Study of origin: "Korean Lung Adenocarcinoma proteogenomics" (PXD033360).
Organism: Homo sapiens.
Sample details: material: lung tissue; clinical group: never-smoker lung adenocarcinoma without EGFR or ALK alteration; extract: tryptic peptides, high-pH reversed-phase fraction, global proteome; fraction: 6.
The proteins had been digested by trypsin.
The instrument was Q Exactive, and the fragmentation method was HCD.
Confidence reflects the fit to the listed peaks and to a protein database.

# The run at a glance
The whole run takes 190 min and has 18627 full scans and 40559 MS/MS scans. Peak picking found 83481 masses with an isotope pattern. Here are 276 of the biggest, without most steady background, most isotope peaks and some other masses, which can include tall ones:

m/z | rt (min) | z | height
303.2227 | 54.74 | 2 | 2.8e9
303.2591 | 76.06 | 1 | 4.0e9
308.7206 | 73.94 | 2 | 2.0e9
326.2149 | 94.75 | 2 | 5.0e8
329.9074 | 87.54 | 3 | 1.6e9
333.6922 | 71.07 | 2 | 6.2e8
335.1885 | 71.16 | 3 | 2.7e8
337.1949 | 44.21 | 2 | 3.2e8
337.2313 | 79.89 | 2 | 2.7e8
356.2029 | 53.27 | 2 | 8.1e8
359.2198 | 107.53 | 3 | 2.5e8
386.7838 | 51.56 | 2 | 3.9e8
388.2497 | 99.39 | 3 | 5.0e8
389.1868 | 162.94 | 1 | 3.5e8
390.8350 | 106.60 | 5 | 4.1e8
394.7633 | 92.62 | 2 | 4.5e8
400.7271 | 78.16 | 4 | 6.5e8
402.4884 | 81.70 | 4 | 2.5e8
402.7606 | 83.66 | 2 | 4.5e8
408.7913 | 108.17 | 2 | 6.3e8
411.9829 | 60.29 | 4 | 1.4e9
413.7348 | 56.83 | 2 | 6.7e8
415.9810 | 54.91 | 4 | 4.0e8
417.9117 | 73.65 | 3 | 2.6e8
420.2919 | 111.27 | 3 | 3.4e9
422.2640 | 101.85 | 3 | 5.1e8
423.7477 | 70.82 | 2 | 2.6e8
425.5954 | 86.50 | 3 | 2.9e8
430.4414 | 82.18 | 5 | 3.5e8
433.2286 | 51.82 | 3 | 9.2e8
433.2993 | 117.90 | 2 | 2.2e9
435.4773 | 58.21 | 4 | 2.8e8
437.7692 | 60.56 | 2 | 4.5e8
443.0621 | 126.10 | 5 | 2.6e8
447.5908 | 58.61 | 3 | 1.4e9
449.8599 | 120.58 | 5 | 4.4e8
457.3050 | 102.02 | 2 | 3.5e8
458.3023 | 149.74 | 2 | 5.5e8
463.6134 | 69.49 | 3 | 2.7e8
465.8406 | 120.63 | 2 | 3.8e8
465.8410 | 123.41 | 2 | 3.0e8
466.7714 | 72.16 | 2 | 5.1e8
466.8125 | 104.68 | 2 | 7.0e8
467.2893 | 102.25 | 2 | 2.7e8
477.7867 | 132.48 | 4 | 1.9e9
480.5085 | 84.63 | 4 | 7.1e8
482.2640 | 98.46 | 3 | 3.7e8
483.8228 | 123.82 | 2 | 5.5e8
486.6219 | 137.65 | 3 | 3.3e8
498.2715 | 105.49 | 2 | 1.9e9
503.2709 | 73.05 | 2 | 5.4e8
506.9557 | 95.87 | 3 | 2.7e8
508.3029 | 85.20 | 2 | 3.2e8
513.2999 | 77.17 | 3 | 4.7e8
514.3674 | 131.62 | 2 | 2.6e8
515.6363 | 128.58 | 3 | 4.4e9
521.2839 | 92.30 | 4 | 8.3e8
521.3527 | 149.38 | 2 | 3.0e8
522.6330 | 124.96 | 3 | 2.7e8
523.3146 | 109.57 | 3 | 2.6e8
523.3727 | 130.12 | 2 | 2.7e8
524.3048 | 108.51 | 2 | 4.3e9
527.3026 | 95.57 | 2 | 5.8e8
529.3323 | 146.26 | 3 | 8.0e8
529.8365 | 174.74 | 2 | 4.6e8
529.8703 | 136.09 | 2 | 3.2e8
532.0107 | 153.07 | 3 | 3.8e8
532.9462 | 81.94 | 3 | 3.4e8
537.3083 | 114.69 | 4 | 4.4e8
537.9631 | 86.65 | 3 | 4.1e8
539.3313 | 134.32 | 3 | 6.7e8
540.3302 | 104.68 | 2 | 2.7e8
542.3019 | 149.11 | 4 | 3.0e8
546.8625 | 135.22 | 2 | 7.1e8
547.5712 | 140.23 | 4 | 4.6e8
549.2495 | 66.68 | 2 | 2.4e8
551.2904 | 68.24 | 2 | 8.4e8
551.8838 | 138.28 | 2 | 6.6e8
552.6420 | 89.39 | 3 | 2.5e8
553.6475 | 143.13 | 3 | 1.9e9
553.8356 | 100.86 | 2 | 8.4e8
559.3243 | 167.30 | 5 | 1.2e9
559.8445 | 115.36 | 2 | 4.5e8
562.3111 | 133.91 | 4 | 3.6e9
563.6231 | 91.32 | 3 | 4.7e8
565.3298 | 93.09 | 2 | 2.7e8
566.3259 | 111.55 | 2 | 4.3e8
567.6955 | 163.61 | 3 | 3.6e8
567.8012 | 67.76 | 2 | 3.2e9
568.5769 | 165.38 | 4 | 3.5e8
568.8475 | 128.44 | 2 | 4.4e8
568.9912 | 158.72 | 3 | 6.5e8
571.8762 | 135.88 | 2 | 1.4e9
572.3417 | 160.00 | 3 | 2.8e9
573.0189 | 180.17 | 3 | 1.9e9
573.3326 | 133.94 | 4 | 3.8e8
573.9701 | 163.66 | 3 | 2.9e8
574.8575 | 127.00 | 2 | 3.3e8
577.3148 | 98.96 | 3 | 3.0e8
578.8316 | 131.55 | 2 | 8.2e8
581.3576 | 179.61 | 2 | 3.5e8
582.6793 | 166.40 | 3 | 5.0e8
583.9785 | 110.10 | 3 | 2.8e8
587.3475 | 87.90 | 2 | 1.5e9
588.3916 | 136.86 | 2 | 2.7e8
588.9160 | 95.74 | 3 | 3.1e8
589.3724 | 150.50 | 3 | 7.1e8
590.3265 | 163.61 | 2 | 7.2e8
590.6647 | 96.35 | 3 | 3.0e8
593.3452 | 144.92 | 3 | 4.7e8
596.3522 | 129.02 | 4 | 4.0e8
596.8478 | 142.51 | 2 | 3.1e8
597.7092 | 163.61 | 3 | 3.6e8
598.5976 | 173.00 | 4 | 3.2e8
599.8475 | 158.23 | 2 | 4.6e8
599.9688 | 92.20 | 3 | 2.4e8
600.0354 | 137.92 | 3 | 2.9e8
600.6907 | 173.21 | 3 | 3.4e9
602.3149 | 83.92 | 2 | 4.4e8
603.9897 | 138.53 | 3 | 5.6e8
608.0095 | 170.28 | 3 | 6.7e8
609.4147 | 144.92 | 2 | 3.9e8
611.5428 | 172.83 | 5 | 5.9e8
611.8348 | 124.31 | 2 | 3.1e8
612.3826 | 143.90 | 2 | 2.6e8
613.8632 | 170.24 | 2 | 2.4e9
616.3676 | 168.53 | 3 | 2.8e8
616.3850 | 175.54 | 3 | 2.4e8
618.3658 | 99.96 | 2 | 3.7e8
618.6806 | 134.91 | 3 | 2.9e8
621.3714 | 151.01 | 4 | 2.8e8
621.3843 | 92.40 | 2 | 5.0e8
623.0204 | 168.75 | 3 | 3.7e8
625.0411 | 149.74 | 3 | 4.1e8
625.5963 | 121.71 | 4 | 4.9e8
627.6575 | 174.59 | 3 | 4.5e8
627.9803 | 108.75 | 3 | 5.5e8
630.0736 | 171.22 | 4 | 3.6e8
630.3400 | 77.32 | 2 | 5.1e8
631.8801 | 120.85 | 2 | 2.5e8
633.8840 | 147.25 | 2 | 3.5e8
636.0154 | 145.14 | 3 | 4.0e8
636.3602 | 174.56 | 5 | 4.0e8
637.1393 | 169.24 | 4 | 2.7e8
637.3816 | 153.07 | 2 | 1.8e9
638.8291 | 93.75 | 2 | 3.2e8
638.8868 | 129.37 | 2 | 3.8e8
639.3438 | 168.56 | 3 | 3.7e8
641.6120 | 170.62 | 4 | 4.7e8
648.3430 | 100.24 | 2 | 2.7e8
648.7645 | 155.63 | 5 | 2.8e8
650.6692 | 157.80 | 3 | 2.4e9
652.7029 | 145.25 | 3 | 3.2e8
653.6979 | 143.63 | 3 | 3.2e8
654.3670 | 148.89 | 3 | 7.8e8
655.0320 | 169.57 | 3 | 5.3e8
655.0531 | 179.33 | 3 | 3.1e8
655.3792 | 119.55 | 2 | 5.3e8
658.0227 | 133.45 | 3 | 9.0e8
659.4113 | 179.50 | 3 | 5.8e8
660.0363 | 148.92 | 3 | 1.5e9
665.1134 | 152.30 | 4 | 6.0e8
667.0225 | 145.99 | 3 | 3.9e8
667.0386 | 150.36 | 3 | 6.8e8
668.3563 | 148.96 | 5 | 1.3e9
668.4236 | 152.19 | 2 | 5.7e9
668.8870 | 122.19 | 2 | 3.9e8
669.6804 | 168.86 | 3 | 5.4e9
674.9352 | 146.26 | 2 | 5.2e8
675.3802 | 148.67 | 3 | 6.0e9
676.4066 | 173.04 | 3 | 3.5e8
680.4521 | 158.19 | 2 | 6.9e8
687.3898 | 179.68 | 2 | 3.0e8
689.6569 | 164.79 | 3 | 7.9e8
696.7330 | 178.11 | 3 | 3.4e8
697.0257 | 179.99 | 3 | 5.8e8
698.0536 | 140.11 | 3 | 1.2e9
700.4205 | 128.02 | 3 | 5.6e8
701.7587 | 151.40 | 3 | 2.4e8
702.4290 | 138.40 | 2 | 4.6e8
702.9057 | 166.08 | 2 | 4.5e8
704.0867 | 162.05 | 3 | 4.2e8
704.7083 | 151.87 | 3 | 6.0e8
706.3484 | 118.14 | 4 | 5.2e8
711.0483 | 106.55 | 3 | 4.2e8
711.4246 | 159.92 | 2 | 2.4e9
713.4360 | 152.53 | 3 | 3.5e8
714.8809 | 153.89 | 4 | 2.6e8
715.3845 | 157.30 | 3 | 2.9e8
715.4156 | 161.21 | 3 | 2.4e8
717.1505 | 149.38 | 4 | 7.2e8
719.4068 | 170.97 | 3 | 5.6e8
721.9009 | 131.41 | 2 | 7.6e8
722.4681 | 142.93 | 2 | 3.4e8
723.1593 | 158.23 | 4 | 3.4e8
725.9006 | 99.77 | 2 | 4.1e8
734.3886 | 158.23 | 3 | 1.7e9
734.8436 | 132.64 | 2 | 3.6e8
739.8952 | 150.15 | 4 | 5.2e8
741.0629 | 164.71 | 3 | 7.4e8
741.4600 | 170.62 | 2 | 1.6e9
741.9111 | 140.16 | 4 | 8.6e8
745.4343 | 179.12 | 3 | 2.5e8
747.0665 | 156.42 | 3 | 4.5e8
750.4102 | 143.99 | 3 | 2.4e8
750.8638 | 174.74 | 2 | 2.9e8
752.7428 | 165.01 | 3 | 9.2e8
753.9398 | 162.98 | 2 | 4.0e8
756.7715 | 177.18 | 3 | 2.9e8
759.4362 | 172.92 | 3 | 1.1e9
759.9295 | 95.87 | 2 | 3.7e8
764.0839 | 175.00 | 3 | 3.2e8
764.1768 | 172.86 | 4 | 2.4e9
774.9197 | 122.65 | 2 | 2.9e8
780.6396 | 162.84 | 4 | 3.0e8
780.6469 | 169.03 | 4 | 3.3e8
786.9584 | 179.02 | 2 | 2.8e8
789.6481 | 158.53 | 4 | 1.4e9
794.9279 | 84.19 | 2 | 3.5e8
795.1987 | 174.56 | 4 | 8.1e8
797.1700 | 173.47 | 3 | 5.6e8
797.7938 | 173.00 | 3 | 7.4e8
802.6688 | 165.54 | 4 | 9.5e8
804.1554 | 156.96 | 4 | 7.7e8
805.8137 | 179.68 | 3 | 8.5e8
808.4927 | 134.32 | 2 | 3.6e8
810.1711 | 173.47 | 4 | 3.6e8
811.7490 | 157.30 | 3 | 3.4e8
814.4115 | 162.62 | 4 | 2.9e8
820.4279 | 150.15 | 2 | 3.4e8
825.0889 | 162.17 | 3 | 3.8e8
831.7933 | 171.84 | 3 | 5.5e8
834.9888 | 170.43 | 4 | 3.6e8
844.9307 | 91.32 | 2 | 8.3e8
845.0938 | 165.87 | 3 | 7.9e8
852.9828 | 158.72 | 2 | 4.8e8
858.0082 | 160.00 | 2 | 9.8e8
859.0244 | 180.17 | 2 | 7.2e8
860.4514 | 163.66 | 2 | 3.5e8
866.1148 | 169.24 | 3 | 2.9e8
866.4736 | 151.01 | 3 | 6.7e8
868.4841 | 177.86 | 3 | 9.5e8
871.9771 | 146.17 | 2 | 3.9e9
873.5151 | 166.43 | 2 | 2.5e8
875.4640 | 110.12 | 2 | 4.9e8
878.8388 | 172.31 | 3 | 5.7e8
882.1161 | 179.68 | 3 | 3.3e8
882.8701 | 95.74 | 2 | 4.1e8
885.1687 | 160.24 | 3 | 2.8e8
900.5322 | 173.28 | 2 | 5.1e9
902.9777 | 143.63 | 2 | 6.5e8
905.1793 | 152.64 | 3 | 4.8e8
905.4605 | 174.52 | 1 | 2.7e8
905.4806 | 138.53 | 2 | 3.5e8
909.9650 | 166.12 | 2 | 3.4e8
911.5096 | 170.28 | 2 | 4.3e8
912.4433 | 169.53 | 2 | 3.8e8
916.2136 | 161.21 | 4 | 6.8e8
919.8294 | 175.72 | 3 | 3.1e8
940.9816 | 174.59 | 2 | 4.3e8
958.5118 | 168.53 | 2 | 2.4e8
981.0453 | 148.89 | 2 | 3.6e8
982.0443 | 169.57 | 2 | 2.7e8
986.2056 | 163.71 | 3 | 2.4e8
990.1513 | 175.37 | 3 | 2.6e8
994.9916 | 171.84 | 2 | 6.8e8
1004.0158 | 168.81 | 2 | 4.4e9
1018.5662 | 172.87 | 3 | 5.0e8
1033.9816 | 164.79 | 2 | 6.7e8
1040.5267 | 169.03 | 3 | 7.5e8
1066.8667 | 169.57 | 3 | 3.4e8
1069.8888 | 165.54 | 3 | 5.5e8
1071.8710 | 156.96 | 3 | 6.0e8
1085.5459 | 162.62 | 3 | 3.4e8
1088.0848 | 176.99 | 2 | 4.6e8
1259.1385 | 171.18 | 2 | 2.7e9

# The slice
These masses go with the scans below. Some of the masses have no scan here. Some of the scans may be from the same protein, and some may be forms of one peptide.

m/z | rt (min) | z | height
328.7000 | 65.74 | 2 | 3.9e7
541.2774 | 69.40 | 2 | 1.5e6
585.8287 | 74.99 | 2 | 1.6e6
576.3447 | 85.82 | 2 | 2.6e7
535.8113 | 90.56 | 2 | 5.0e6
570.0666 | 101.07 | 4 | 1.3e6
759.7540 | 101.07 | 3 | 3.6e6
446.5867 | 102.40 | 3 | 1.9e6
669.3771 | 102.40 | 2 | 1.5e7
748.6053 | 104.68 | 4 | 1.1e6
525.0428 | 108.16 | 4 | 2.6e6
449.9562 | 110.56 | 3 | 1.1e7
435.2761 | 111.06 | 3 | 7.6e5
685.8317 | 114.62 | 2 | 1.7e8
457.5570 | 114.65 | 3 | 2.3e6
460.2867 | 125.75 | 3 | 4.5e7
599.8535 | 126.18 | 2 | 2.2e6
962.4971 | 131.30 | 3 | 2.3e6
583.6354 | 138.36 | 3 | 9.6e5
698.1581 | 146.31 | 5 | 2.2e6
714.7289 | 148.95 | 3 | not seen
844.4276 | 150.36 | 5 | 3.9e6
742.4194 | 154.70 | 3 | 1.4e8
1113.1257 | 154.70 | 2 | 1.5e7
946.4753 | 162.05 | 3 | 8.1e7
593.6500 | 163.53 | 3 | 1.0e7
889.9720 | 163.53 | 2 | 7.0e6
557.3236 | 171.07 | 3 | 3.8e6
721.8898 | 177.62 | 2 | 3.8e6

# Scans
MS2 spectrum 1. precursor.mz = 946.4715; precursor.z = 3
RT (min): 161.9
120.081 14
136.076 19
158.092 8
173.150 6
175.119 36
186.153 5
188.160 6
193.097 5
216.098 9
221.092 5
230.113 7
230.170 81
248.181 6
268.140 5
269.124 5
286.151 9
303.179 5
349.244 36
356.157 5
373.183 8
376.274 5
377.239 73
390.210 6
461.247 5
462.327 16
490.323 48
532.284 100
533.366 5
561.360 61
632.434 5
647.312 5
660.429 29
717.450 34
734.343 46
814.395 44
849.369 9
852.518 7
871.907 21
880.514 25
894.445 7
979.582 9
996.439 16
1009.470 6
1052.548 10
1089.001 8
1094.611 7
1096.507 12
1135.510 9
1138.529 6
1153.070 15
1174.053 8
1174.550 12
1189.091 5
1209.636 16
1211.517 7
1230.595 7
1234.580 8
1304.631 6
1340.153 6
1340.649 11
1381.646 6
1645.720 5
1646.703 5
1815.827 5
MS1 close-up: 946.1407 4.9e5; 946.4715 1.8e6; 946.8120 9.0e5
Assigned peaks:
y1 +R: 175.12
y2 +Q: 303.18
y3 +S: 390.21
y4 +A: 461.25
y5 +A: 532.28
y6 +D: 647.31
y7 +S: 734.34
y8 +D: 849.37
y9 +F: 996.44
y14++: 814.40
y15++ +D: 871.91
y19++: 1089.00
y20++ +V: 1138.53
y21++ +A: 1174.05
y22++ +I: 1230.60
b1 +(tmt)-F: 377.24
b2 +I: 490.32
b3 +A: 561.36
b4 +V: 660.43
b5 +G: 717.45
b6 +Y: 880.51
b7 +V: 979.58
b8 +D: 1094.61
b9 +D: 1209.64
b18++: 1153.07
y1-NH3: 158.09
y2-NH3: 286.15
y3-NH3: 373.18
y10-NH3: 1135.51
y11-NH3: 1234.58
y12-NH3: 1381.65
a1: 349.24
a2: 462.33
a3: 533.37
a4: 632.43
a6: 852.52
int GY-CO: 193.10
int SQ: 216.10
int GY: 221.09
int TQ: 230.11
immonium F: 120.08
immonium Y: 136.08
tag ion: 230.17
y21++ 13C: 1174.55
Likeliest peptide: (tmt)-FIAVGYVDDTQFVRFDSDAASQR isolated at M+1
Conf.: 99%
Source protein: Isoform 2 of HLA class I histocompatibility antigen, A alpha chain (HLA-A, P04439-2) (or a close relative)

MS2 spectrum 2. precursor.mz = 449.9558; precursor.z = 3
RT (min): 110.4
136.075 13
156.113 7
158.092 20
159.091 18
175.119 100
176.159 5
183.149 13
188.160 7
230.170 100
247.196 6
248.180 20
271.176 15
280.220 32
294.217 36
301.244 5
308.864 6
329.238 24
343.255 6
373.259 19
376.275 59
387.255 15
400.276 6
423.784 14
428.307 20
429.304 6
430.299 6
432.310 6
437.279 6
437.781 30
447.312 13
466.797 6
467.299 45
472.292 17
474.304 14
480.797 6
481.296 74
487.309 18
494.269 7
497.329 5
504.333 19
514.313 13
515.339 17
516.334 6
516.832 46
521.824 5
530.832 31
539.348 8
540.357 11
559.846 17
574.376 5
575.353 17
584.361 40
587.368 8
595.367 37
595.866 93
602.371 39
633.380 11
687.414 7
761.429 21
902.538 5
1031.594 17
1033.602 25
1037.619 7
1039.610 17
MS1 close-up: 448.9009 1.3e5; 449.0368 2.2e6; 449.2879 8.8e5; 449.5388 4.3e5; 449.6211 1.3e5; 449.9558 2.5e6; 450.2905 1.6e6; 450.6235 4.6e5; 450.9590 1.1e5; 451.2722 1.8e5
Assigned peaks:
y1 +R: 175.12
y4 +SVI: 474.30
y5 +T: 575.35
y6 +W: 761.43
b1++ +(tmt)-K(tmt): 294.22
b2++ +W: 387.26
b3++ +T: 437.78
b4++ +S: 481.30
b5++ +V: 530.83
b6++ +I: 587.37
y1-NH3: 158.09
y2-NH3: 271.18
b4-H2O++: 472.29
b5-H2O++: 521.82
immonium W: 159.09
tag ion: 230.17
Likeliest peptide: (tmt)-K(tmt)WTSVIR
Conf.: 99%
Source protein: Platelet-activating factor acetylhydrolase IB subunit beta (PAFAH1B1, P43034)

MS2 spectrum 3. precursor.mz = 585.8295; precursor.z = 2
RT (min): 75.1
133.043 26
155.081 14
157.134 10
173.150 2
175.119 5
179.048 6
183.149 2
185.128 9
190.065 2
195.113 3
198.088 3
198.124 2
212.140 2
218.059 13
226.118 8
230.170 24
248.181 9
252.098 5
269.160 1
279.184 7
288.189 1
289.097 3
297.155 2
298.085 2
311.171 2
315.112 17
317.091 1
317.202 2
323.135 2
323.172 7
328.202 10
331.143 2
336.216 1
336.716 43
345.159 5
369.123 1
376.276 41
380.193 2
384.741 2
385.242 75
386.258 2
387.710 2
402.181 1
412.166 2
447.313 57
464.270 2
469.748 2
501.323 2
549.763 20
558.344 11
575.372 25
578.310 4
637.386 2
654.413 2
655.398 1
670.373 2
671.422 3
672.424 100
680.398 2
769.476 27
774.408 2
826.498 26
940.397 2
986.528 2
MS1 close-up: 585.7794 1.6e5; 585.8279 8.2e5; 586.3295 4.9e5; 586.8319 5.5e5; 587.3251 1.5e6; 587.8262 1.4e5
Assigned peaks:
y1 +K(tmt): 376.28
y2 +A: 447.31
y3 +Q: 575.37
y4 +P: 672.42
y4++: 336.72
y5 +P: 769.48
y5++: 385.24
y6 +G: 826.50
y7 +C(cam): 986.53
b2 +IA: 185.13
b3 +C(cam): 345.16
b4 +G: 402.18
y3-NH3: 558.34
y4-H2O: 654.41
y4-NH3: 655.40
y4-NH3++: 328.20
a2: 157.13
int GP: 155.08
int C(cam)G-CO: 190.07
int PP: 195.11
int PQ-CO: 198.12
int C(cam)G: 218.06
int PQ: 226.12
int AC(cam)G: 289.10
int PQA: 297.16
int C(cam)GP: 315.11
int PPQ: 323.17
int GPPQ: 380.19
int C(cam)GPP: 412.17
immonium C(cam): 133.04
tag ion: 230.17
Likeliest peptide: IAC(cam)GPPQAK(tmt)
Conf.: 99%
Source protein: Protein PRRC2C (PRRC2C, Q9Y520)

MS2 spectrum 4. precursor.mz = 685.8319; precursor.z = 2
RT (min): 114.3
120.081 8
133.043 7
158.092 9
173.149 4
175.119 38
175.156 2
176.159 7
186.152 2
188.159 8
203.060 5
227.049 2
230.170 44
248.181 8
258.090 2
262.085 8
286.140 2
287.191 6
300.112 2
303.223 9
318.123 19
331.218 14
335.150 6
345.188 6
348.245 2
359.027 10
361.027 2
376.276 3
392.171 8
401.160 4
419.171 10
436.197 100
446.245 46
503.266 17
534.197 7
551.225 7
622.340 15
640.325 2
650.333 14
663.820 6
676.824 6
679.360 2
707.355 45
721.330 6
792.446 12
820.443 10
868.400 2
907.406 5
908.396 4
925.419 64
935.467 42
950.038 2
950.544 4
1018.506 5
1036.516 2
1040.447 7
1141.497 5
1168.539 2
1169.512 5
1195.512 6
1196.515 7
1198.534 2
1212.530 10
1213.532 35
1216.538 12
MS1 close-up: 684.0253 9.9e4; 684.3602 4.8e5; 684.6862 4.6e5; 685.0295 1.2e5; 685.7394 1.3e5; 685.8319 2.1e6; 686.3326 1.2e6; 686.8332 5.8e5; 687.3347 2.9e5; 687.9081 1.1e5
Assigned peaks:
y1 +R: 175.12
y2 +C(cam): 335.15
y3 +T: 436.20
y4 +D: 551.23
y6 +GI: 721.33
y7 +F: 868.40
y8 +G: 925.42
y9 +D: 1040.45
b1 +(tmt)-T: 331.22
b2 +D: 446.25
b3 +G: 503.27
b4 +F: 650.33
b5 +G: 707.36
b6 +I: 820.44
b7 +D: 935.47
b8 +T: 1036.52
y1-NH3: 158.09
y2-NH3: 318.12
y3-NH3: 419.17
y4-NH3: 534.20
y8-H2O: 907.41
y8-NH3: 908.40
b8-H2O: 1018.51
a1: 303.22
a4: 622.34
a5: 679.36
a6: 792.45
p-H2O++: 676.82
int TC(cam): 262.09
int GID: 286.14
immonium F: 120.08
immonium C(cam): 133.04
tag ion: 230.17
Likeliest peptide: (tmt)-TDGFGIDTC(cam)R
Conf.: 99%
Source protein: Calpain small subunit 1 (CAPNS1, P04632)

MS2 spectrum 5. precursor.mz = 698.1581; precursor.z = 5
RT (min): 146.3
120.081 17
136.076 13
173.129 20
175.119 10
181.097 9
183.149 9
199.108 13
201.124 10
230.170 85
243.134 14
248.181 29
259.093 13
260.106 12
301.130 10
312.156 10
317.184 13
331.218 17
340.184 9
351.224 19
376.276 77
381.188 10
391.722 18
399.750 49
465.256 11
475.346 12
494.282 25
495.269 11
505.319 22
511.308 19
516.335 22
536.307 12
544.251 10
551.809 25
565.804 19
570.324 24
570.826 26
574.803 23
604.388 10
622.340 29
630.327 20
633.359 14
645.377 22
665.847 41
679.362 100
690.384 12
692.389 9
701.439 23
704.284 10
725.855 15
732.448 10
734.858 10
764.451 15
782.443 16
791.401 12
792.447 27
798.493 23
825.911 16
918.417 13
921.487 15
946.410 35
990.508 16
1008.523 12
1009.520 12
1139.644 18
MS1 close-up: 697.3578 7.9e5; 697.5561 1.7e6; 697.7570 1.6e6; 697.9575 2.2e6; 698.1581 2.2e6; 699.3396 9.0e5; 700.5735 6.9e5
Assigned peaks:
y1 +K(tmt): 376.28
b1 +(tmt)-T: 331.22
b2 +Y: 494.28
b3 +Q: 622.34
b4 +G: 679.36
b5 +L: 792.45
b6 +E: 921.49
b7 +S: 1008.52
y3-CH4SO: 516.34
y4-CH4SO: 645.38
y8-CH4SO: 1139.64
b7-H2O: 990.51
a5: 764.45
int HSGV: 381.19
int PIFH: 495.27
immonium F: 120.08
immonium Y: 136.08
tag ion: 230.17
b7 13C: 1009.52
Likeliest peptide: (tmt)-TYQGLESLEEVC(cam)VYHSGVPIFHEGM(ox)K(tmt) isolated at M+3
Conf.: 70%
Next best: (tmt)-TYQGLESLEEVC(cam)VYHSGVP(ox)IFHEGMK(tmt) isolated at M+3 (10%)
Source protein: Cysteine and histidine-rich domain-containing protein 1 (CHORDC1, Q9UHD1)

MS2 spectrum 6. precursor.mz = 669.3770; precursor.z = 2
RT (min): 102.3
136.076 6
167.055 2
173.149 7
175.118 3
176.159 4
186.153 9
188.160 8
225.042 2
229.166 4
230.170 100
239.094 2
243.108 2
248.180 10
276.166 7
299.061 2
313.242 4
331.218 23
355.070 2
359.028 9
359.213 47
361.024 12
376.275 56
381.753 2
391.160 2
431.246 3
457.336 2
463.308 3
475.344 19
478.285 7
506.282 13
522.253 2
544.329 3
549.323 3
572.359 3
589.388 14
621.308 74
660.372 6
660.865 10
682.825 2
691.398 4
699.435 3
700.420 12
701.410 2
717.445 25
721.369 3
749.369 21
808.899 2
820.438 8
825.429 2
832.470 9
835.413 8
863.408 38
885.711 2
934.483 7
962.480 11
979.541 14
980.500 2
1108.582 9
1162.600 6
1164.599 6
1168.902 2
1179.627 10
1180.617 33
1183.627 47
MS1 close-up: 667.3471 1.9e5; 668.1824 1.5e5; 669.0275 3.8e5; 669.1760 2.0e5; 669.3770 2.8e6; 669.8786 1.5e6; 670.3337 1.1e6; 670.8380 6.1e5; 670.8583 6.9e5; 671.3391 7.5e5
Assigned peaks:
y1 +K(tmt): 376.28
y2 +V: 475.34
y3 +N: 589.39
y4 +Q: 717.45
y5 +D: 832.47
y6 +F: 979.54
b1 +(tmt)-E: 359.21
b2 +F: 506.28
b3 +D: 621.31
b4 +Q: 749.37
b5 +N: 863.41
b6 +V: 962.48
y2-H2O: 457.34
y3-NH3: 572.36
y4-H2O: 699.44
y4-NH3: 700.42
a1: 331.22
a2: 478.29
a4: 721.37
a5: 835.41
a6: 934.48
p-H2O++: 660.37
p-NH3++: 660.87
int QN: 243.11
int FDQ: 391.16
tag ion: 230.17
Likeliest peptide: (tmt)-EFDQNVK(tmt)
Conf.: 99%
Source protein: Cysteine and histidine-rich domain-containing protein 1 (CHORDC1, Q9UHD1)

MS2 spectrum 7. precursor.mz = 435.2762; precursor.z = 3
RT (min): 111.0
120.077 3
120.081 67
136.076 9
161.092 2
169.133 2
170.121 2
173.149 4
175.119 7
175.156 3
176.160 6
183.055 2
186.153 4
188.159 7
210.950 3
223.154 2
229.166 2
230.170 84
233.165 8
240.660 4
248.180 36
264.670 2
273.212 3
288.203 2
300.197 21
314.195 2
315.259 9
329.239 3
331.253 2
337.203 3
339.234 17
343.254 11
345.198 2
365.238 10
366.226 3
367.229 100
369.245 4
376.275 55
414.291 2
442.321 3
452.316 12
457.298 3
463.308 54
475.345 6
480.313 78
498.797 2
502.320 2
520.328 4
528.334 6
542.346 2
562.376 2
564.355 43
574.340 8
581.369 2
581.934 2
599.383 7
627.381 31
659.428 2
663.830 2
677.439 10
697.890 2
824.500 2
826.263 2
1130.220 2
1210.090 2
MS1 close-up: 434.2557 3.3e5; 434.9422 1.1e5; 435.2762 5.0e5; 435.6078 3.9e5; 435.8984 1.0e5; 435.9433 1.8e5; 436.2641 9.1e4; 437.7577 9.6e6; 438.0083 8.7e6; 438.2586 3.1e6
Assigned peaks:
y1 +K(tmt): 376.28
y2 +S: 463.31
y3 +T: 564.36
y4 +L: 677.44
y5 +F: 824.50
b1 +(tmt)-H: 367.23
b2 +L: 480.31
b2++: 240.66
b3 +F: 627.38
b3++: 314.20
y2-H2O++: 223.15
y4-H2O: 659.43
a1: 339.23
a2: 452.32
a3: 599.38
immonium F: 120.08
tag ion: 230.17
Likeliest peptide: (tmt)-HLFLTSK(tmt)
Conf.: 80%

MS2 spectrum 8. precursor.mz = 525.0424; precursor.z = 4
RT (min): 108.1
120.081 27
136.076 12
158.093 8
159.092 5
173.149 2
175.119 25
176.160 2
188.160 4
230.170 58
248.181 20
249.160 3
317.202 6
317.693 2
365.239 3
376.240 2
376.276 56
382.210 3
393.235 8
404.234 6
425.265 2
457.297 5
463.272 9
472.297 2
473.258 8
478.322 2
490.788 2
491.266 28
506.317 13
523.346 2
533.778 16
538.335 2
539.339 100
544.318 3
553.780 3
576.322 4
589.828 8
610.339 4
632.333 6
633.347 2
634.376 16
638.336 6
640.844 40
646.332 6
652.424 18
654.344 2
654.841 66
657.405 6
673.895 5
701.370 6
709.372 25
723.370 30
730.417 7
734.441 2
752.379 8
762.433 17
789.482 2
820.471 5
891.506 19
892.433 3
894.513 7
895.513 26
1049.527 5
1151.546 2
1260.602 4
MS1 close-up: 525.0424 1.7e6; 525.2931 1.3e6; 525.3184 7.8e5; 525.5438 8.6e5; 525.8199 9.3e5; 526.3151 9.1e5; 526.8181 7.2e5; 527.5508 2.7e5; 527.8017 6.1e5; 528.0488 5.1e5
Assigned peaks:
y1 +K(tmt): 376.28
y2 +Y: 539.34
y3 +L: 652.42
y4 +H: 789.48
y10++: 730.42
b1 +(tmt)-S: 317.20
b2 +S: 404.23
b3 +S: 491.27
b4 +F: 638.34
b5 +N: 752.38
b8++ +TGR: 533.78
b10++ +IE: 654.84
b11++ +H: 723.37
b3-H2O: 473.26
b7-H2O: 892.43
b8-NH3: 1049.53
b10-NH3++: 646.33
a2: 376.24
a3: 463.27
a4: 610.34
immonium F: 120.08
immonium Y: 136.08
tag ion: 230.17
Likeliest peptide: (tmt)-SSSFNTGRIEHLYK(tmt)
Conf.: 99%
Source protein: GDP-mannose 4,6 dehydratase (GMDS, O60547)

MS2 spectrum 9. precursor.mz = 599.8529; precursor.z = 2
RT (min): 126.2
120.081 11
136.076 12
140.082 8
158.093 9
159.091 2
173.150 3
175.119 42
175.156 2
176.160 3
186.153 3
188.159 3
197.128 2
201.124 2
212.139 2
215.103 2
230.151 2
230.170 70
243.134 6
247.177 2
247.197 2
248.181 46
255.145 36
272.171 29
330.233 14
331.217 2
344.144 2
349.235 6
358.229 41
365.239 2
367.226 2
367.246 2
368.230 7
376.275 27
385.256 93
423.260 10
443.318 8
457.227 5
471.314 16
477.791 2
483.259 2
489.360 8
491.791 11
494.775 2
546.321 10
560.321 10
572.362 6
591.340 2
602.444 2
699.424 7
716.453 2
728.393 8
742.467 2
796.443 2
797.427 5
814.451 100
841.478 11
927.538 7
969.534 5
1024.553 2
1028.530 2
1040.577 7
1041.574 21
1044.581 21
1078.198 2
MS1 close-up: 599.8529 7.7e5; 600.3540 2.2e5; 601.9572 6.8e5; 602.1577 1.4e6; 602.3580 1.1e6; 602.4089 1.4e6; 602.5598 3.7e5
Assigned peaks:
y1 +R: 175.12
y2 +P: 272.17
y3 +I: 385.26
y6 +EVD: 728.39
y7 +I: 841.48
b1 +(tmt)-Q: 358.23
b2 +I: 471.31
b4 +EV: 699.42
b5 +D: 814.45
b6 +I: 927.54
y1-NH3: 158.09
y2-NH3: 255.15
y3-H2O: 367.25
y3-NH3: 368.23
y4-NH3: 483.26
b5-H2O: 796.44
b5-NH3: 797.43
a1: 330.23
a2: 443.32
a3: 572.36
p-NH3++: 591.34
int VD: 215.10
int IE: 243.13
int EVD: 344.14
int IEVD: 457.23
tag ion: 230.17
Likeliest peptide: (tmt)-QIEVDIPR
Conf.: 99%
Source protein: TBC domain-containing protein kinase-like protein (TBCK, Q8TEA7)

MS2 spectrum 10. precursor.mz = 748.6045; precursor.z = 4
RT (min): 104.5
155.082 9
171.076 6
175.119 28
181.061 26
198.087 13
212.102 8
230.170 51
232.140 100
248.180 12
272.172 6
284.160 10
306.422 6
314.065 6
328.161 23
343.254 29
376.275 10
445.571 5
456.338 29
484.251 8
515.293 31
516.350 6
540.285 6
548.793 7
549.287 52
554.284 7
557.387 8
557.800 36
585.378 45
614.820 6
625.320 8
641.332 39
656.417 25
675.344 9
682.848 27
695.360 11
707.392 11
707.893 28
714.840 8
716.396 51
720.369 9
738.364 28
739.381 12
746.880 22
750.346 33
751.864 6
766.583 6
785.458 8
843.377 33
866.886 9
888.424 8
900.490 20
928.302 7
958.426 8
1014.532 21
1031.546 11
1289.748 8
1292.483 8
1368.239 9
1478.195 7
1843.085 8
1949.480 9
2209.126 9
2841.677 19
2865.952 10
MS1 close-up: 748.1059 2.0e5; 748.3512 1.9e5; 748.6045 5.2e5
Assigned peaks:
y1 +R: 175.12
y2 +G: 232.14
y8++: 484.25
y11++ +SNI: 641.33
b1 +(tmt)-L: 343.25
b2 +I: 456.34
b3 +E: 585.38
b4 +A: 656.42
b5 +E: 785.46
b6 +D: 900.49
b7 +N: 1014.53
y6-NH3: 750.35
a3: 557.39
tag ion: 230.17
Likeliest peptide: (tmt)-LIEAEDNM(ox)NC(cam)QM(ox)SNITVTYRDGR
Conf.: 90%
Source protein: Small nuclear ribonucleoprotein Sm D3 (SNRPD3, P62318)

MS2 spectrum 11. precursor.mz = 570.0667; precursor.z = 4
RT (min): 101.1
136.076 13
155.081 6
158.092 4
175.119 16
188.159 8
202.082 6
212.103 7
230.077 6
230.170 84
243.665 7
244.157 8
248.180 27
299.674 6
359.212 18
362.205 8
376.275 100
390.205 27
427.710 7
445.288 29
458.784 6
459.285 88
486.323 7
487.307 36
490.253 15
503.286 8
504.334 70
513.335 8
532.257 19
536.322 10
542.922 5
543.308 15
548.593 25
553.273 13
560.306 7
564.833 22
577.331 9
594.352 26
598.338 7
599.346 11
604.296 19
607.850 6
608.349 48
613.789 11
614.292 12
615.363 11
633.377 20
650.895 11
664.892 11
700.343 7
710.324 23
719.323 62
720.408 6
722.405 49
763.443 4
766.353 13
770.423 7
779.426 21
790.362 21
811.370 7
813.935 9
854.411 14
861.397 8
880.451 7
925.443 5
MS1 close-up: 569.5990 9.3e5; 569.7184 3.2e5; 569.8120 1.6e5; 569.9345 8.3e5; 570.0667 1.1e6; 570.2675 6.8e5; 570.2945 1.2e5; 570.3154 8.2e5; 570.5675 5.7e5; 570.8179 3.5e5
Assigned peaks:
y1 +K(tmt): 376.28
y2 +Q: 504.33
y3 +E: 633.38
y4 +S: 720.41
b2 +(tmt)-C(cam)I: 503.29
b3 +G: 560.31
b4++ +K(tmt): 459.29
b6++ +PG: 536.32
b7++ +G: 564.83
b8++ +S: 608.35
b9++ +L: 664.89
b10++ +D: 722.41
b11++ +N: 779.43
y2-H2O: 486.32
y2-NH3: 487.31
y2-NH3++: 244.16
y3-H2O: 615.36
b8-H2O++: 599.35
b11-H2O++: 770.42
b12-H2O++: 813.94
a1: 362.21
int PG: 155.08
int NS: 202.08
int PGG: 212.10
int DN: 230.08
tag ion: 230.17
Likeliest peptide: (tmt)-C(cam)IGK(tmt)PGGSLDNSEQK(tmt)
Conf.: 99%
Source protein: Mitochondrial import inner membrane translocase subunit Tim13 (TIMM13, Q9Y5L4)

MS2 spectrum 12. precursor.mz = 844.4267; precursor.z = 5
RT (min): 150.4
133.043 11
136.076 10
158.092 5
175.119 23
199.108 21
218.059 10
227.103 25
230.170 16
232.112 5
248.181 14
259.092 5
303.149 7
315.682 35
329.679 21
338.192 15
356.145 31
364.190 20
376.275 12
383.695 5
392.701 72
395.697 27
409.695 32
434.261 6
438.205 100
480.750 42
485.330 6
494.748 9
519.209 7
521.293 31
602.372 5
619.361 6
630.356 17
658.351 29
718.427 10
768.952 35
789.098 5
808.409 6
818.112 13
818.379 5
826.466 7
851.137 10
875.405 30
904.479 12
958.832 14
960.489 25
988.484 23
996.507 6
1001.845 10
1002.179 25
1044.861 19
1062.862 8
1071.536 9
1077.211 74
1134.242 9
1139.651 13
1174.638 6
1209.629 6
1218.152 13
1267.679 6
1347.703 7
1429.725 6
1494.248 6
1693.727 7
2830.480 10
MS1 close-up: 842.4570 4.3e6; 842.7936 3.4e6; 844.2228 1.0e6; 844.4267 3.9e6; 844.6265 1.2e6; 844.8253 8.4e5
Assigned peaks:
y1 +R: 175.12
y10: 1139.65
y13++ +QLR: 768.95
y14++ +D: 826.47
y20+++: 789.10
y21+++ +S: 818.11
y22+++ +V: 851.14
y23+++ +C(cam): 904.48
y24+++ +Y: 958.83
y25+++ +E: 1001.85
y26+++ +E: 1044.86
y27+++ +P: 1077.21
b2 +(tmt)-FG: 434.26
b3 +S: 521.29
b4 +H: 658.35
b4++: 329.68
b5 +C(cam): 818.38
b5++: 409.70
b6 +G: 875.41
b6++: 438.21
b7 +I: 988.48
b7++: 494.75
y1-NH3: 158.09
y20-NH3++: 1174.64
y21-NH3++: 1218.15
y22-NH3++: 1267.68
y23-NH3++: 1347.70
a4: 630.36
a7: 960.49
int PT: 199.11
int C(cam)G: 218.06
int PE: 227.10
int EE: 259.09
int PEE: 356.15
int PEEY: 519.21
immonium C(cam): 133.04
immonium Y: 136.08
tag ion: 230.17
y25+++ 13C: 1002.18
Likeliest peptide: (tmt)-FGSHC(cam)GIPEEYC(cam)VSGVNTWRDQLRPTQLLQNVAR isolated at M+1
Conf.: 98%
Source protein: Myoferlin (MYOF, Q9NZM1)

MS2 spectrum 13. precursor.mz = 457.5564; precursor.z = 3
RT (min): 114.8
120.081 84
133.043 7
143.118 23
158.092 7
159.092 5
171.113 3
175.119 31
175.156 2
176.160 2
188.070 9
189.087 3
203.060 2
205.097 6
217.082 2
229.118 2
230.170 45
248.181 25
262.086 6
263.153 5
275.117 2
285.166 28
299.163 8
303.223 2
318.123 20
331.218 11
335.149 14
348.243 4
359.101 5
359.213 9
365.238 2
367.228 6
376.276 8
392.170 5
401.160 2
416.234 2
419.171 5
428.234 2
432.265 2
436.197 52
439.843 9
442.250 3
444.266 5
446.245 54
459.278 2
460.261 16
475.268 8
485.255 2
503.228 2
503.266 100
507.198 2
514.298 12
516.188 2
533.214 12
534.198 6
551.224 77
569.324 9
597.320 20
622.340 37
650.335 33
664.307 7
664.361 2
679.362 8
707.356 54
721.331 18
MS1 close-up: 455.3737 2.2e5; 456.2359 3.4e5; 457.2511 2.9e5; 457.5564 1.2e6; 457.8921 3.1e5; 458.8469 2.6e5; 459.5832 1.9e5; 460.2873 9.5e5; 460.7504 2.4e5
The same neutral mass as scan 4, in a different charge state and at about the same time. The peaks in common include that scan's b3, b4, b5, y1, y2, y3, y4 and y6.
Assigned peaks:
y1 +R: 175.12
y2 +C(cam): 335.15
y3 +T: 436.20
y4 +D: 551.22
y5 +I: 664.31
y6 +G: 721.33
b1 +(tmt)-T: 331.22
b2 +D: 446.25
b3 +G: 503.27
b4 +F: 650.34
b5 +G: 707.36
y1-NH3: 158.09
y2-NH3: 318.12
y3-NH3: 419.17
y4-H2O: 533.21
y4-NH3: 534.20
b2-H2O: 428.23
b3-H2O: 485.26
a1: 303.22
a3: 475.27
a4: 622.34
a5: 679.36
int GI-CO: 143.12
int GI: 171.11
int DT-CO: 189.09
int GF: 205.10
int DT: 217.08
int ID: 229.12
int TC(cam): 262.09
immonium F: 120.08
immonium C(cam): 133.04
tag ion: 230.17
Likeliest peptide: (tmt)-TDGFGIDTC(cam)R
Conf.: 99%
Source protein: Calpain small subunit 1 (CAPNS1, P04632)

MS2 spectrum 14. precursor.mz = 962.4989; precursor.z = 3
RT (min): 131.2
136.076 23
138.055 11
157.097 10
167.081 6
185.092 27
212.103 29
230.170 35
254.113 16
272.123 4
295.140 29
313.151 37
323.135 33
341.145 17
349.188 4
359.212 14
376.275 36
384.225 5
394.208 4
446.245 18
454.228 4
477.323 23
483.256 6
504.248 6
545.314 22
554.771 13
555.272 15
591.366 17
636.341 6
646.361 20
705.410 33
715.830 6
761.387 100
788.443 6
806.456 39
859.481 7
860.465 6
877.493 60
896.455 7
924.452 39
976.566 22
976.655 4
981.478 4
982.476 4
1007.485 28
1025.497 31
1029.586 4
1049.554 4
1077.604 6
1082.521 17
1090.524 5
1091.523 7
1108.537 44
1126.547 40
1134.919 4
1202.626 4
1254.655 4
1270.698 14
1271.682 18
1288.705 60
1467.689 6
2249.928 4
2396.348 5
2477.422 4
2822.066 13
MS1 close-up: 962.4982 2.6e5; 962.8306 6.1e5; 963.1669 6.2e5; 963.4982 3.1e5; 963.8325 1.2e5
Assigned peaks:
y1 +K(tmt): 376.28
y2 +T: 477.32
y3 +N: 591.37
y4 +N: 705.41
y5 +T: 806.46
y6 +A: 877.49
y7 +V: 976.57
y8 +T: 1077.60
y10 +PN: 1288.71
b1 +(tmt)-E: 359.21
b2 +S: 446.25
b3 +V: 545.31
b4 +T: 646.36
b5 +D: 761.39
b6 +Y: 924.45
b7 +T: 1025.50
b8 +T: 1126.55
y6-H2O: 859.48
y6-NH3: 860.47
y10-H2O: 1270.70
y10-NH3: 1271.68
y10-NH3++: 636.34
b7-H2O: 1007.49
b8-H2O: 1108.54
a6: 896.46
int PS-CO: 157.10
int PS-H2O: 167.08
int PS: 185.09
int PN: 212.10
int PSS-H2O: 254.11
int PSS: 272.12
int PNT-H2O: 295.14
int PNT: 313.15
int PNTVA: 483.26
immonium Y: 136.08
tag ion: 230.17
Likeliest peptide: (tmt)-ESVTDYTTPSSSLPNTVATNNTK(tmt)
Conf.: 99%
Source protein: Protein PRRC2C (PRRC2C, Q9Y520)

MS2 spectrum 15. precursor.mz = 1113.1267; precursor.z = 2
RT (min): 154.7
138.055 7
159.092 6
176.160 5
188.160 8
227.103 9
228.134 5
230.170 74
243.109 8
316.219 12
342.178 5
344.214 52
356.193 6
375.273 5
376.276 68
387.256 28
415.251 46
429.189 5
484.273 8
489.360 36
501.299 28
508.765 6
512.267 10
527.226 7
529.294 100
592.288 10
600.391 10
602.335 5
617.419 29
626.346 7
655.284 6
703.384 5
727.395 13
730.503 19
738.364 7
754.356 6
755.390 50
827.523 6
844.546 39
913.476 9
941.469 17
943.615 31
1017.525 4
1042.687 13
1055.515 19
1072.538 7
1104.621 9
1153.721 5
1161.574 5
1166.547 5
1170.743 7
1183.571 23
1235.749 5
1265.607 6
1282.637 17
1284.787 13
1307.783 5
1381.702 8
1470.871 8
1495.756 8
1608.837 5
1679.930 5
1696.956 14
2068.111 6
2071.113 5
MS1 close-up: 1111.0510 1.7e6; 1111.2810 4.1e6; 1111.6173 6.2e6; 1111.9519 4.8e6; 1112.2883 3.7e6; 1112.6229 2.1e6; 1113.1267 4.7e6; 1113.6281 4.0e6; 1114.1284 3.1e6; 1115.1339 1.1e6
Assigned peaks:
y1 +K(tmt): 376.28
y2 +I: 489.36
y3 +Q: 617.42
y4 +L: 730.50
y5 +N: 844.55
y6 +V: 943.62
y7 +V: 1042.69
y8 +Q: 1170.74
y9 +N: 1284.79
y10 +W: 1470.87
y12 +PE: 1696.96
b1 +(tmt)-N: 344.21
b2 +A: 415.25
b3 +N: 529.29
b4 +P: 626.35
b5 +E: 755.39
b6 +W: 941.47
b7 +N: 1055.52
b8 +Q: 1183.57
b9 +V: 1282.64
b10 +V: 1381.70
b11 +N: 1495.76
b12 +L: 1608.84
y3-NH3: 600.39
y5-NH3: 827.52
y8-NH3: 1153.72
y12-NH3: 1679.93
b3-NH3: 512.27
b5-NH3: 738.36
b8-NH3: 1166.55
b9-NH3: 1265.61
a1: 316.22
a2: 387.26
a3: 501.30
a5: 727.40
a6: 913.48
p-NH3++: 1104.62
int PE: 227.10
int QV: 228.13
int NQ: 243.11
int NQV: 342.18
int NLQ: 356.19
int WNQ: 429.19
int NPEW: 527.23
int PEWNQ: 655.28
int PEWNQV: 754.36
immonium W: 159.09
tag ion: 230.17
Likeliest peptide: (tmt)-NANPEWNQVVNLQIK(tmt)
Conf.: 99%
Source protein: Myoferlin (MYOF, Q9NZM1)

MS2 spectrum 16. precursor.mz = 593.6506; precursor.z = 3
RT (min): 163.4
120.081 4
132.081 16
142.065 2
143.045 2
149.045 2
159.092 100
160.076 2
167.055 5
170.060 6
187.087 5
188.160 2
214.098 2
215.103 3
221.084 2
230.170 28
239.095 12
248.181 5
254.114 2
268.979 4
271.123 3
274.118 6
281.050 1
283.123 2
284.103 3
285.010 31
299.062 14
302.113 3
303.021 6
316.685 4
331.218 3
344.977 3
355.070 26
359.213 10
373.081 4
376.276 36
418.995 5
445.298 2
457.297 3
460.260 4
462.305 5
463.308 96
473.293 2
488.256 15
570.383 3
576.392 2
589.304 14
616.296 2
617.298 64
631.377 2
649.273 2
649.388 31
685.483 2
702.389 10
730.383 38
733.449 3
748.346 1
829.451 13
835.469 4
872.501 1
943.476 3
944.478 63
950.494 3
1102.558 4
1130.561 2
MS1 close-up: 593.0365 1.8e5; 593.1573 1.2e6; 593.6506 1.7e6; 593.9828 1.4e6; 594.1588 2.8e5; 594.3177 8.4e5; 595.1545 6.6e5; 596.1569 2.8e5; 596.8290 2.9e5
Assigned peaks:
y1 +K(tmt): 376.28
y2 +S: 463.31
y3 +W: 649.39
y4 +W: 835.47
y5 +D: 950.49
b1 +(tmt)-E: 359.21
b2 +E: 488.26
b3 +E: 617.30
b4 +I: 730.38
b5 +V: 829.45
b6 +D: 944.48
b7 +W: 1130.56
y2-H2O: 445.30
y3-H2O: 631.38
y3-NH3++: 316.69
a1: 331.22
a2: 460.26
a3: 589.30
a4: 702.39
a7: 1102.56
int VD: 215.10
int WS: 274.12
int DW: 302.11
immonium W: 159.09
tag ion: 230.17
Likeliest peptide: (tmt)-EEEIVDWWSK(tmt)
Conf.: 99%
Source protein: Myoferlin (MYOF, Q9NZM1)

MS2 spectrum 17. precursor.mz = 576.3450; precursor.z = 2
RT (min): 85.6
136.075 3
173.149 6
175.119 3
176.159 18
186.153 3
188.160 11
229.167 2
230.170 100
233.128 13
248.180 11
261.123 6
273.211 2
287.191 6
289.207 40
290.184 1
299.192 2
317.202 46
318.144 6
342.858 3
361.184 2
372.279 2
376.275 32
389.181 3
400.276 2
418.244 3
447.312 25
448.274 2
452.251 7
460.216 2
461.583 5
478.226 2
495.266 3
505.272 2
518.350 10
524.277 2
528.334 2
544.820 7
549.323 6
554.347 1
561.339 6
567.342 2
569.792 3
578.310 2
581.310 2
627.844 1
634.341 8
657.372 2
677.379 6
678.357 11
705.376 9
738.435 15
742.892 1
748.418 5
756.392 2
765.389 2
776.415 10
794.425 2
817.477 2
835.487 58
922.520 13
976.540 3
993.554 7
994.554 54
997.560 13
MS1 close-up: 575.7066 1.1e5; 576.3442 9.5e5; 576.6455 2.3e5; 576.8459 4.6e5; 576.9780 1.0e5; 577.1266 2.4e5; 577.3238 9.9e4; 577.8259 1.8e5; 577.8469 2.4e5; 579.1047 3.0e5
Assigned peaks:
y1 +K(tmt): 376.28
y2 +A: 447.31
y3 +A: 518.35
y5 +YG: 738.44
y6 +P: 835.49
y6++: 418.24
b1 +(tmt)-S: 317.20
b4 +PYG: 634.34
b5 +A: 705.38
b6 +A: 776.42
a1: 289.21
a3: 549.32
a5: 677.38
a6: 748.42
p-H2O++: 567.34
int PY-CO: 233.13
int PY: 261.12
int PYG: 318.14
int PYGA: 389.18
int PYGAA: 460.22
immonium Y: 136.08
tag ion: 230.17
Likeliest peptide: (tmt)-SPYGAAK(tmt)
Conf.: 95%
Source protein: GDP-mannose 4,6 dehydratase (GMDS, O60547)

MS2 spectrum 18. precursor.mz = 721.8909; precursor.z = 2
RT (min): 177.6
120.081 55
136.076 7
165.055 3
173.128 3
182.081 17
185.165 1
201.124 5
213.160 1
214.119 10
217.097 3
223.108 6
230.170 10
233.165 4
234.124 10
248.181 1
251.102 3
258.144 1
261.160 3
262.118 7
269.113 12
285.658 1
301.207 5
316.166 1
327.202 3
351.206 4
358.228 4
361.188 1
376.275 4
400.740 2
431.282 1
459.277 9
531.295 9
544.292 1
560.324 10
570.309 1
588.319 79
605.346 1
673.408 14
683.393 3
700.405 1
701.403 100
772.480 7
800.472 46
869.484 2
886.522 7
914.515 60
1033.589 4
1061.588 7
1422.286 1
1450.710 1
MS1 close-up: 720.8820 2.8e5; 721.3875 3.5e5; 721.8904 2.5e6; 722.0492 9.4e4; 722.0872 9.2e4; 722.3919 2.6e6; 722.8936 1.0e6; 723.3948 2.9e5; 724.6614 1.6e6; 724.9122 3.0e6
Assigned peaks:
y1 +Y: 182.08
y2 +S: 269.11
b1 +(tmt)-A: 301.21
b2 +G: 358.23
b3 +T: 459.28
b4 +E: 588.32
b5 +L: 701.40
b6 +V: 800.47
b7 +N: 914.52
b8 +F: 1061.59
y2-H2O: 251.10
b4-H2O: 570.31
b5-H2O: 683.39
a3: 431.28
a4: 560.32
a5: 673.41
a6: 772.48
a7: 886.52
a8: 1033.59
int LS-CO: 173.13
int LV-CO: 185.17
int LS: 201.12
int LV: 213.16
int VN: 214.12
int FL-CO: 233.17
int NF-CO: 234.12
int FL: 261.16
int NF: 262.12
int LVN: 327.20
int VNF: 361.19
immonium F: 120.08
immonium Y: 136.08
tag ion: 230.17
Likeliest peptide: (tmt)-AGTELVNFLSY
Conf.: 99%
Source protein: Apolipoprotein A-II (APOA2, P02652)

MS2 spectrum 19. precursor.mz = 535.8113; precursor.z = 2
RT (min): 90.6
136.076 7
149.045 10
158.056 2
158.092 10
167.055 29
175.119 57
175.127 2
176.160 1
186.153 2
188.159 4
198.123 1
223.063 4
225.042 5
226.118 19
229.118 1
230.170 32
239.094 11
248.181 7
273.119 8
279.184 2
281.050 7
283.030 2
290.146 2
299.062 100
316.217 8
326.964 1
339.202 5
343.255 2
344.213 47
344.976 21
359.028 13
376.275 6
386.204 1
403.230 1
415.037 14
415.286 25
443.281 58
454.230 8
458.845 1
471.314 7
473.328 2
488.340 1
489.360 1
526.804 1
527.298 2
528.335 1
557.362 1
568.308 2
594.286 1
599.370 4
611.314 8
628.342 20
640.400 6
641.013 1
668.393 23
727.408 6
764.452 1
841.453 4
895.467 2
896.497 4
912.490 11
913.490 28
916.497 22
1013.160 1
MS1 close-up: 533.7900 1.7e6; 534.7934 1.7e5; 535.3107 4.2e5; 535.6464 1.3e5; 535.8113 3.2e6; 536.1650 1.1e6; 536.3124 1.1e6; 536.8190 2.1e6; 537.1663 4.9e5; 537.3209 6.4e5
Assigned peaks:
y1 +R: 175.12
y2 +D: 290.15
y3 +I: 403.23
y5 +PQ: 628.34
y6 +V: 727.41
b1 +(tmt)-N: 344.21
b2 +V: 443.28
b4 +PQ: 668.39
b6 +ID: 896.50
y1-NH3: 158.09
y2-NH3: 273.12
y3-NH3: 386.20
y5-NH3: 611.31
b5-NH3: 764.45
a1: 316.22
a2: 415.29
a4: 640.40
p-H2O++: 526.80
p-NH3++: 527.30
int PQ-CO: 198.12
int PQ: 226.12
int ID: 229.12
int PQI: 339.20
int PQID: 454.23
tag ion: 230.17
Likeliest peptide: (tmt)-NVPQIDR
Conf.: 98%
Source protein: Ubiquitin carboxyl-terminal hydrolase 8 (USP8, P40818)

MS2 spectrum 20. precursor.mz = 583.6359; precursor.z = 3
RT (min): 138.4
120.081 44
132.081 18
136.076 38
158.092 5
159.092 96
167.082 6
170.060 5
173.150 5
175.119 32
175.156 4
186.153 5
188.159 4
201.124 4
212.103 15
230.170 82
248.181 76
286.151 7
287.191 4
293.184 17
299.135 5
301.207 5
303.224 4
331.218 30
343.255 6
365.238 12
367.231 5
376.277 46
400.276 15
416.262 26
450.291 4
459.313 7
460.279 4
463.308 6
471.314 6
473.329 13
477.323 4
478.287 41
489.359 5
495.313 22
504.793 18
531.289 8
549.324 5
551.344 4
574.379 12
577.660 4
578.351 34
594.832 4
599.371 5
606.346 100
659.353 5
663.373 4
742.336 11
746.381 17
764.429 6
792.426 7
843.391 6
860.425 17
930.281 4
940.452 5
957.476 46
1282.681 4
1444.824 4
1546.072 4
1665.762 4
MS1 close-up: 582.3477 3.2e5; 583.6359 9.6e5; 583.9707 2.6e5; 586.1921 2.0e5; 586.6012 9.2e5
Assigned peaks:
y1 +R: 175.12
y3 +IQ: 416.26
y4 +D: 531.29
y5 +Q: 659.35
y6 +S: 746.38
y7 +N: 860.43
y8 +P: 957.48
b1 +(tmt)-T: 331.22
b2 +F: 478.29
b3 +Q: 606.35
b4 +W: 792.43
y1-NH3: 158.09
y2-NH3: 286.15
y7-NH3: 843.39
y8-NH3: 940.45
b2-H2O: 460.28
a1: 303.22
a2: 450.29
a3: 578.35
a4: 764.43
int PN: 212.10
int PNS: 299.14
immonium F: 120.08
immonium W: 159.09
tag ion: 230.17
Likeliest peptide: (tmt)-TFQWPNSQDIQR
Conf.: 99%
Source protein: Dol-P-Glc:Glc(2)Man(9)GlcNAc(2)-PP-Dol alpha-1,2-glucosyltransferase (ALG10, Q5BKT4) (or a close relative)

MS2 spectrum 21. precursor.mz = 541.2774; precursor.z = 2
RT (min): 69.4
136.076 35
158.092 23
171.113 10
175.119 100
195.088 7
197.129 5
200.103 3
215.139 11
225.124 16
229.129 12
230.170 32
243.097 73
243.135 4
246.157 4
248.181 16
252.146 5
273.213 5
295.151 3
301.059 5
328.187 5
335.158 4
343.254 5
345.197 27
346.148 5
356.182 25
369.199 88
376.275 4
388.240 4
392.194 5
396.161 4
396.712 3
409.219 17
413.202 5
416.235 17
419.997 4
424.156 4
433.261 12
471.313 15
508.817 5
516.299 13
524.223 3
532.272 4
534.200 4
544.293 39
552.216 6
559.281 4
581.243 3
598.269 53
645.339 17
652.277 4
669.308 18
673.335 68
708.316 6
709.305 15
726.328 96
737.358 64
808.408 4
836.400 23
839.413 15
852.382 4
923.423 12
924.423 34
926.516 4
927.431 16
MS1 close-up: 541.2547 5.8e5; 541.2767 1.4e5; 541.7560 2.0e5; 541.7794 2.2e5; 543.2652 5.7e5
Assigned peaks:
y1 +R: 175.12
y2 +A: 246.16
y3 +Y: 409.22
y6 +AQE: 737.36
b1 +(tmt)-D: 345.20
b2 +A: 416.24
b3 +Q: 544.29
b4 +E: 673.34
b5 +Y: 836.40
y1-NH3: 158.09
y2-NH3: 229.13
y3-NH3: 392.19
a2: 388.24
a3: 516.30
a4: 645.34
a5: 808.41
p-H2O++: 532.27
immonium Y: 136.08
tag ion: 230.17
Likeliest peptide: (tmt)-DAQEYAR
Conf.: 99%
Source protein: Intraflagellar transport protein 88 homolog (IFT88, Q13099)

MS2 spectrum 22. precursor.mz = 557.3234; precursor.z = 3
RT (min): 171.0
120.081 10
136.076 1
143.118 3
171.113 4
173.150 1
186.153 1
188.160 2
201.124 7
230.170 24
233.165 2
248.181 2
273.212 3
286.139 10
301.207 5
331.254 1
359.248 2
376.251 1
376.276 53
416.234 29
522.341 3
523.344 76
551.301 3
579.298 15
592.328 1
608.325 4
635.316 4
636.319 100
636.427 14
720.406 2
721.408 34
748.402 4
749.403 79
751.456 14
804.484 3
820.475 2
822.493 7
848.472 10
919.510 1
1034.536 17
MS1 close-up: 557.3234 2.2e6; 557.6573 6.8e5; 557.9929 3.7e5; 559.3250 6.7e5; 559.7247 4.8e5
Assigned peaks:
y1 +K(tmt): 376.28
y2 +F: 523.34
y3 +L: 636.43
y4 +D: 751.46
y5 +A: 822.49
b1 +(tmt)-A: 301.21
b2 +D: 416.23
b3 +Y: 579.30
b4 +G: 636.32
b5 +I: 749.40
b6 +V: 848.47
b7 +A: 919.51
b8 +D: 1034.54
y1-NH3: 359.25
y5-H2O: 804.48
a1: 273.21
a3: 551.30
a4: 608.33
a5: 721.41
a6: 820.48
int GI-CO: 143.12
int GI: 171.11
int VAD: 286.14
immonium F: 120.08
immonium Y: 136.08
tag ion: 230.17
Likeliest peptide: (tmt)-ADYGIVADLFK(tmt)
Conf.: 99%
Source protein: Electron transfer flavoprotein subunit alpha, mitochondrial (ETFA, P13804)

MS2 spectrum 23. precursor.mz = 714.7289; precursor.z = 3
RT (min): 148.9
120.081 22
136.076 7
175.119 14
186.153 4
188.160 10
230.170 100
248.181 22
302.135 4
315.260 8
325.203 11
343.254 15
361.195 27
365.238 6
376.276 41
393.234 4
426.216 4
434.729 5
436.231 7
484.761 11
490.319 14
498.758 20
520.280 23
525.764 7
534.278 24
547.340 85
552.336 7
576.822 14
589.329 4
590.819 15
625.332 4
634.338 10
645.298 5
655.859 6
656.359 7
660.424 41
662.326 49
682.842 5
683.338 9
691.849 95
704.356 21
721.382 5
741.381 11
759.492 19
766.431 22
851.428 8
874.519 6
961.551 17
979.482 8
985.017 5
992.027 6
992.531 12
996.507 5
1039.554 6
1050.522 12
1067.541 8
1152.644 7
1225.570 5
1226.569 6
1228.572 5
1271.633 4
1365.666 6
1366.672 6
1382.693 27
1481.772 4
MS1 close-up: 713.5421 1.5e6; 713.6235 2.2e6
Assigned peaks:
y1 +K(tmt): 376.28
y2 +N: 490.32
y3 +G: 547.34
y4 +I: 660.42
y5 +V: 759.49
y6 +D: 874.52
y7 +S: 961.55
b1 +(tmt)-Y: 393.23
b4 +GRD: 721.38
b4++: 361.20
b5++ +F: 434.73
b6 +Q: 996.51
b6++: 498.76
b7 +A: 1067.54
b7++: 534.28
b8++ +I: 590.82
b9++ +S: 634.34
b10 +D: 1382.69
b10++: 691.85
b11++ +V: 741.38
b3-NH3: 589.33
b4-NH3: 704.36
b5-NH3: 851.43
b5-NH3++: 426.22
b6-NH3: 979.48
b7-NH3: 1050.52
b7-NH3++: 525.76
b9-H2O++: 625.33
b10-NH3: 1365.67
b10-H2O++: 682.84
b10-NH3++: 683.34
a1: 365.24
a7: 1039.55
int SDV: 302.14
immonium F: 120.08
immonium Y: 136.08
tag ion: 230.17
b10-NH3 13C: 1366.67
Likeliest peptide: (tmt)-YGRDFQAISDVIGNK(tmt) isolated at M+1
Conf.: 99%
Source protein: REST corepressor 1 (RCOR1, Q9UKL0)

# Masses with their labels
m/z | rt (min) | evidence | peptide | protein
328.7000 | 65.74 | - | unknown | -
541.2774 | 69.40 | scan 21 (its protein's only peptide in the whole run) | (tmt)-DAQEYAR | IFT88 (rests on one peptide)
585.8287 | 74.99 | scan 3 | IAC(cam)GPPQAK(tmt) | PRRC2C
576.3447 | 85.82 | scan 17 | (tmt)-SPYGAAK(tmt) | GMDS
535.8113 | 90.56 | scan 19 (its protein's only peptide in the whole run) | (tmt)-NVPQIDR | USP8 (rests on one peptide)
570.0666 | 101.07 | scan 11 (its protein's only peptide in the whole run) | (tmt)-C(cam)IGK(tmt)PGGSLDNSEQK(tmt) | TIMM13 (rests on one peptide)
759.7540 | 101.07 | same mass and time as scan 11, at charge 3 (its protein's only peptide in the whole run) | (tmt)-C(cam)IGK(tmt)PGGSLDNSEQK(tmt) | TIMM13 (rests on one peptide)
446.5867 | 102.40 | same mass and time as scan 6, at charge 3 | (tmt)-EFDQNVK(tmt) | CHORDC1
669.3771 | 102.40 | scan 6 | (tmt)-EFDQNVK(tmt) | CHORDC1
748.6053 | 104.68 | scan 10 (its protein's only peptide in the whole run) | (tmt)-LIEAEDNM(ox)NC(cam)QM(ox)SNITVTYRDGR | SNRPD3 (rests on one peptide)
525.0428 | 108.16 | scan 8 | (tmt)-SSSFNTGRIEHLYK(tmt) | GMDS
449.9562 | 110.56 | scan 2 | (tmt)-K(tmt)WTSVIR | PAFAH1B1
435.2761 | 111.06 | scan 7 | (tmt)-HLFLTSK(tmt) (uncertain) | -
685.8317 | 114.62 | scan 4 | (tmt)-TDGFGIDTC(cam)R | CAPNS1
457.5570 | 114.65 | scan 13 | (tmt)-TDGFGIDTC(cam)R | CAPNS1
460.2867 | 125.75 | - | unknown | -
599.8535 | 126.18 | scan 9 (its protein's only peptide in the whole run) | (tmt)-QIEVDIPR | TBCK (rests on one peptide)
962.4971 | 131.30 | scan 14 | (tmt)-ESVTDYTTPSSSLPNTVATNNTK(tmt) | PRRC2C
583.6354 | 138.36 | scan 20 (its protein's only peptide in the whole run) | (tmt)-TFQWPNSQDIQR | ALG10 (or a close relative) (rests on one peptide)
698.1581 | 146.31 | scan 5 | (tmt)-TYQGLESLEEVC(cam)VYHSGVPIFHEGM(ox)K(tmt) isolated at M+3 (site uncertain) | CHORDC1
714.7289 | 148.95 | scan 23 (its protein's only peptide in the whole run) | (tmt)-YGRDFQAISDVIGNK(tmt) isolated at M+1 | RCOR1 (rests on one peptide)
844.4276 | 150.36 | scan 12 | (tmt)-FGSHC(cam)GIPEEYC(cam)VSGVNTWRDQLRPTQLLQNVAR isolated at M+1 | MYOF
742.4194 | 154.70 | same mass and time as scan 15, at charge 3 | (tmt)-NANPEWNQVVNLQIK(tmt) | MYOF
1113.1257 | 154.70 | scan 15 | (tmt)-NANPEWNQVVNLQIK(tmt) | MYOF
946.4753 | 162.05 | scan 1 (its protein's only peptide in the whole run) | (tmt)-FIAVGYVDDTQFVRFDSDAASQR isolated at M+1 | HLA-A (or a close relative) (rests on one peptide)
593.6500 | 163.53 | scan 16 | (tmt)-EEEIVDWWSK(tmt) | MYOF
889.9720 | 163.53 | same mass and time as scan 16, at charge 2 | (tmt)-EEEIVDWWSK(tmt) | MYOF
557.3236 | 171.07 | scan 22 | (tmt)-ADYGIVADLFK(tmt) | ETFA
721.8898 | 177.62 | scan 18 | (tmt)-AGTELVNFLSY | APOA2

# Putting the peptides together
- Scans 3 and 14: 2 peptides of Protein PRRC2C (PRRC2C, Q9Y520). These scans cover residues 221-229 and 2185-2207 of its 2896 residues.
- Scans 5 and 6: 2 peptides of Cysteine and histidine-rich domain-containing protein 1 (CHORDC1, Q9UHD1). These scans cover residues 165-190 and 275-281 of its 332 residues.
- Scans 8 and 17: 2 peptides of GDP-mannose 4,6 dehydratase (GMDS, O60547). These scans cover residues 57-70 and 177-183 of its 372 residues.
- Scans 12, 15 and 16: 3 peptides of Myoferlin (MYOF, Q9NZM1). These scans cover residues 416-430, 1447-1456 and 1649-1682 of its 2061 residues.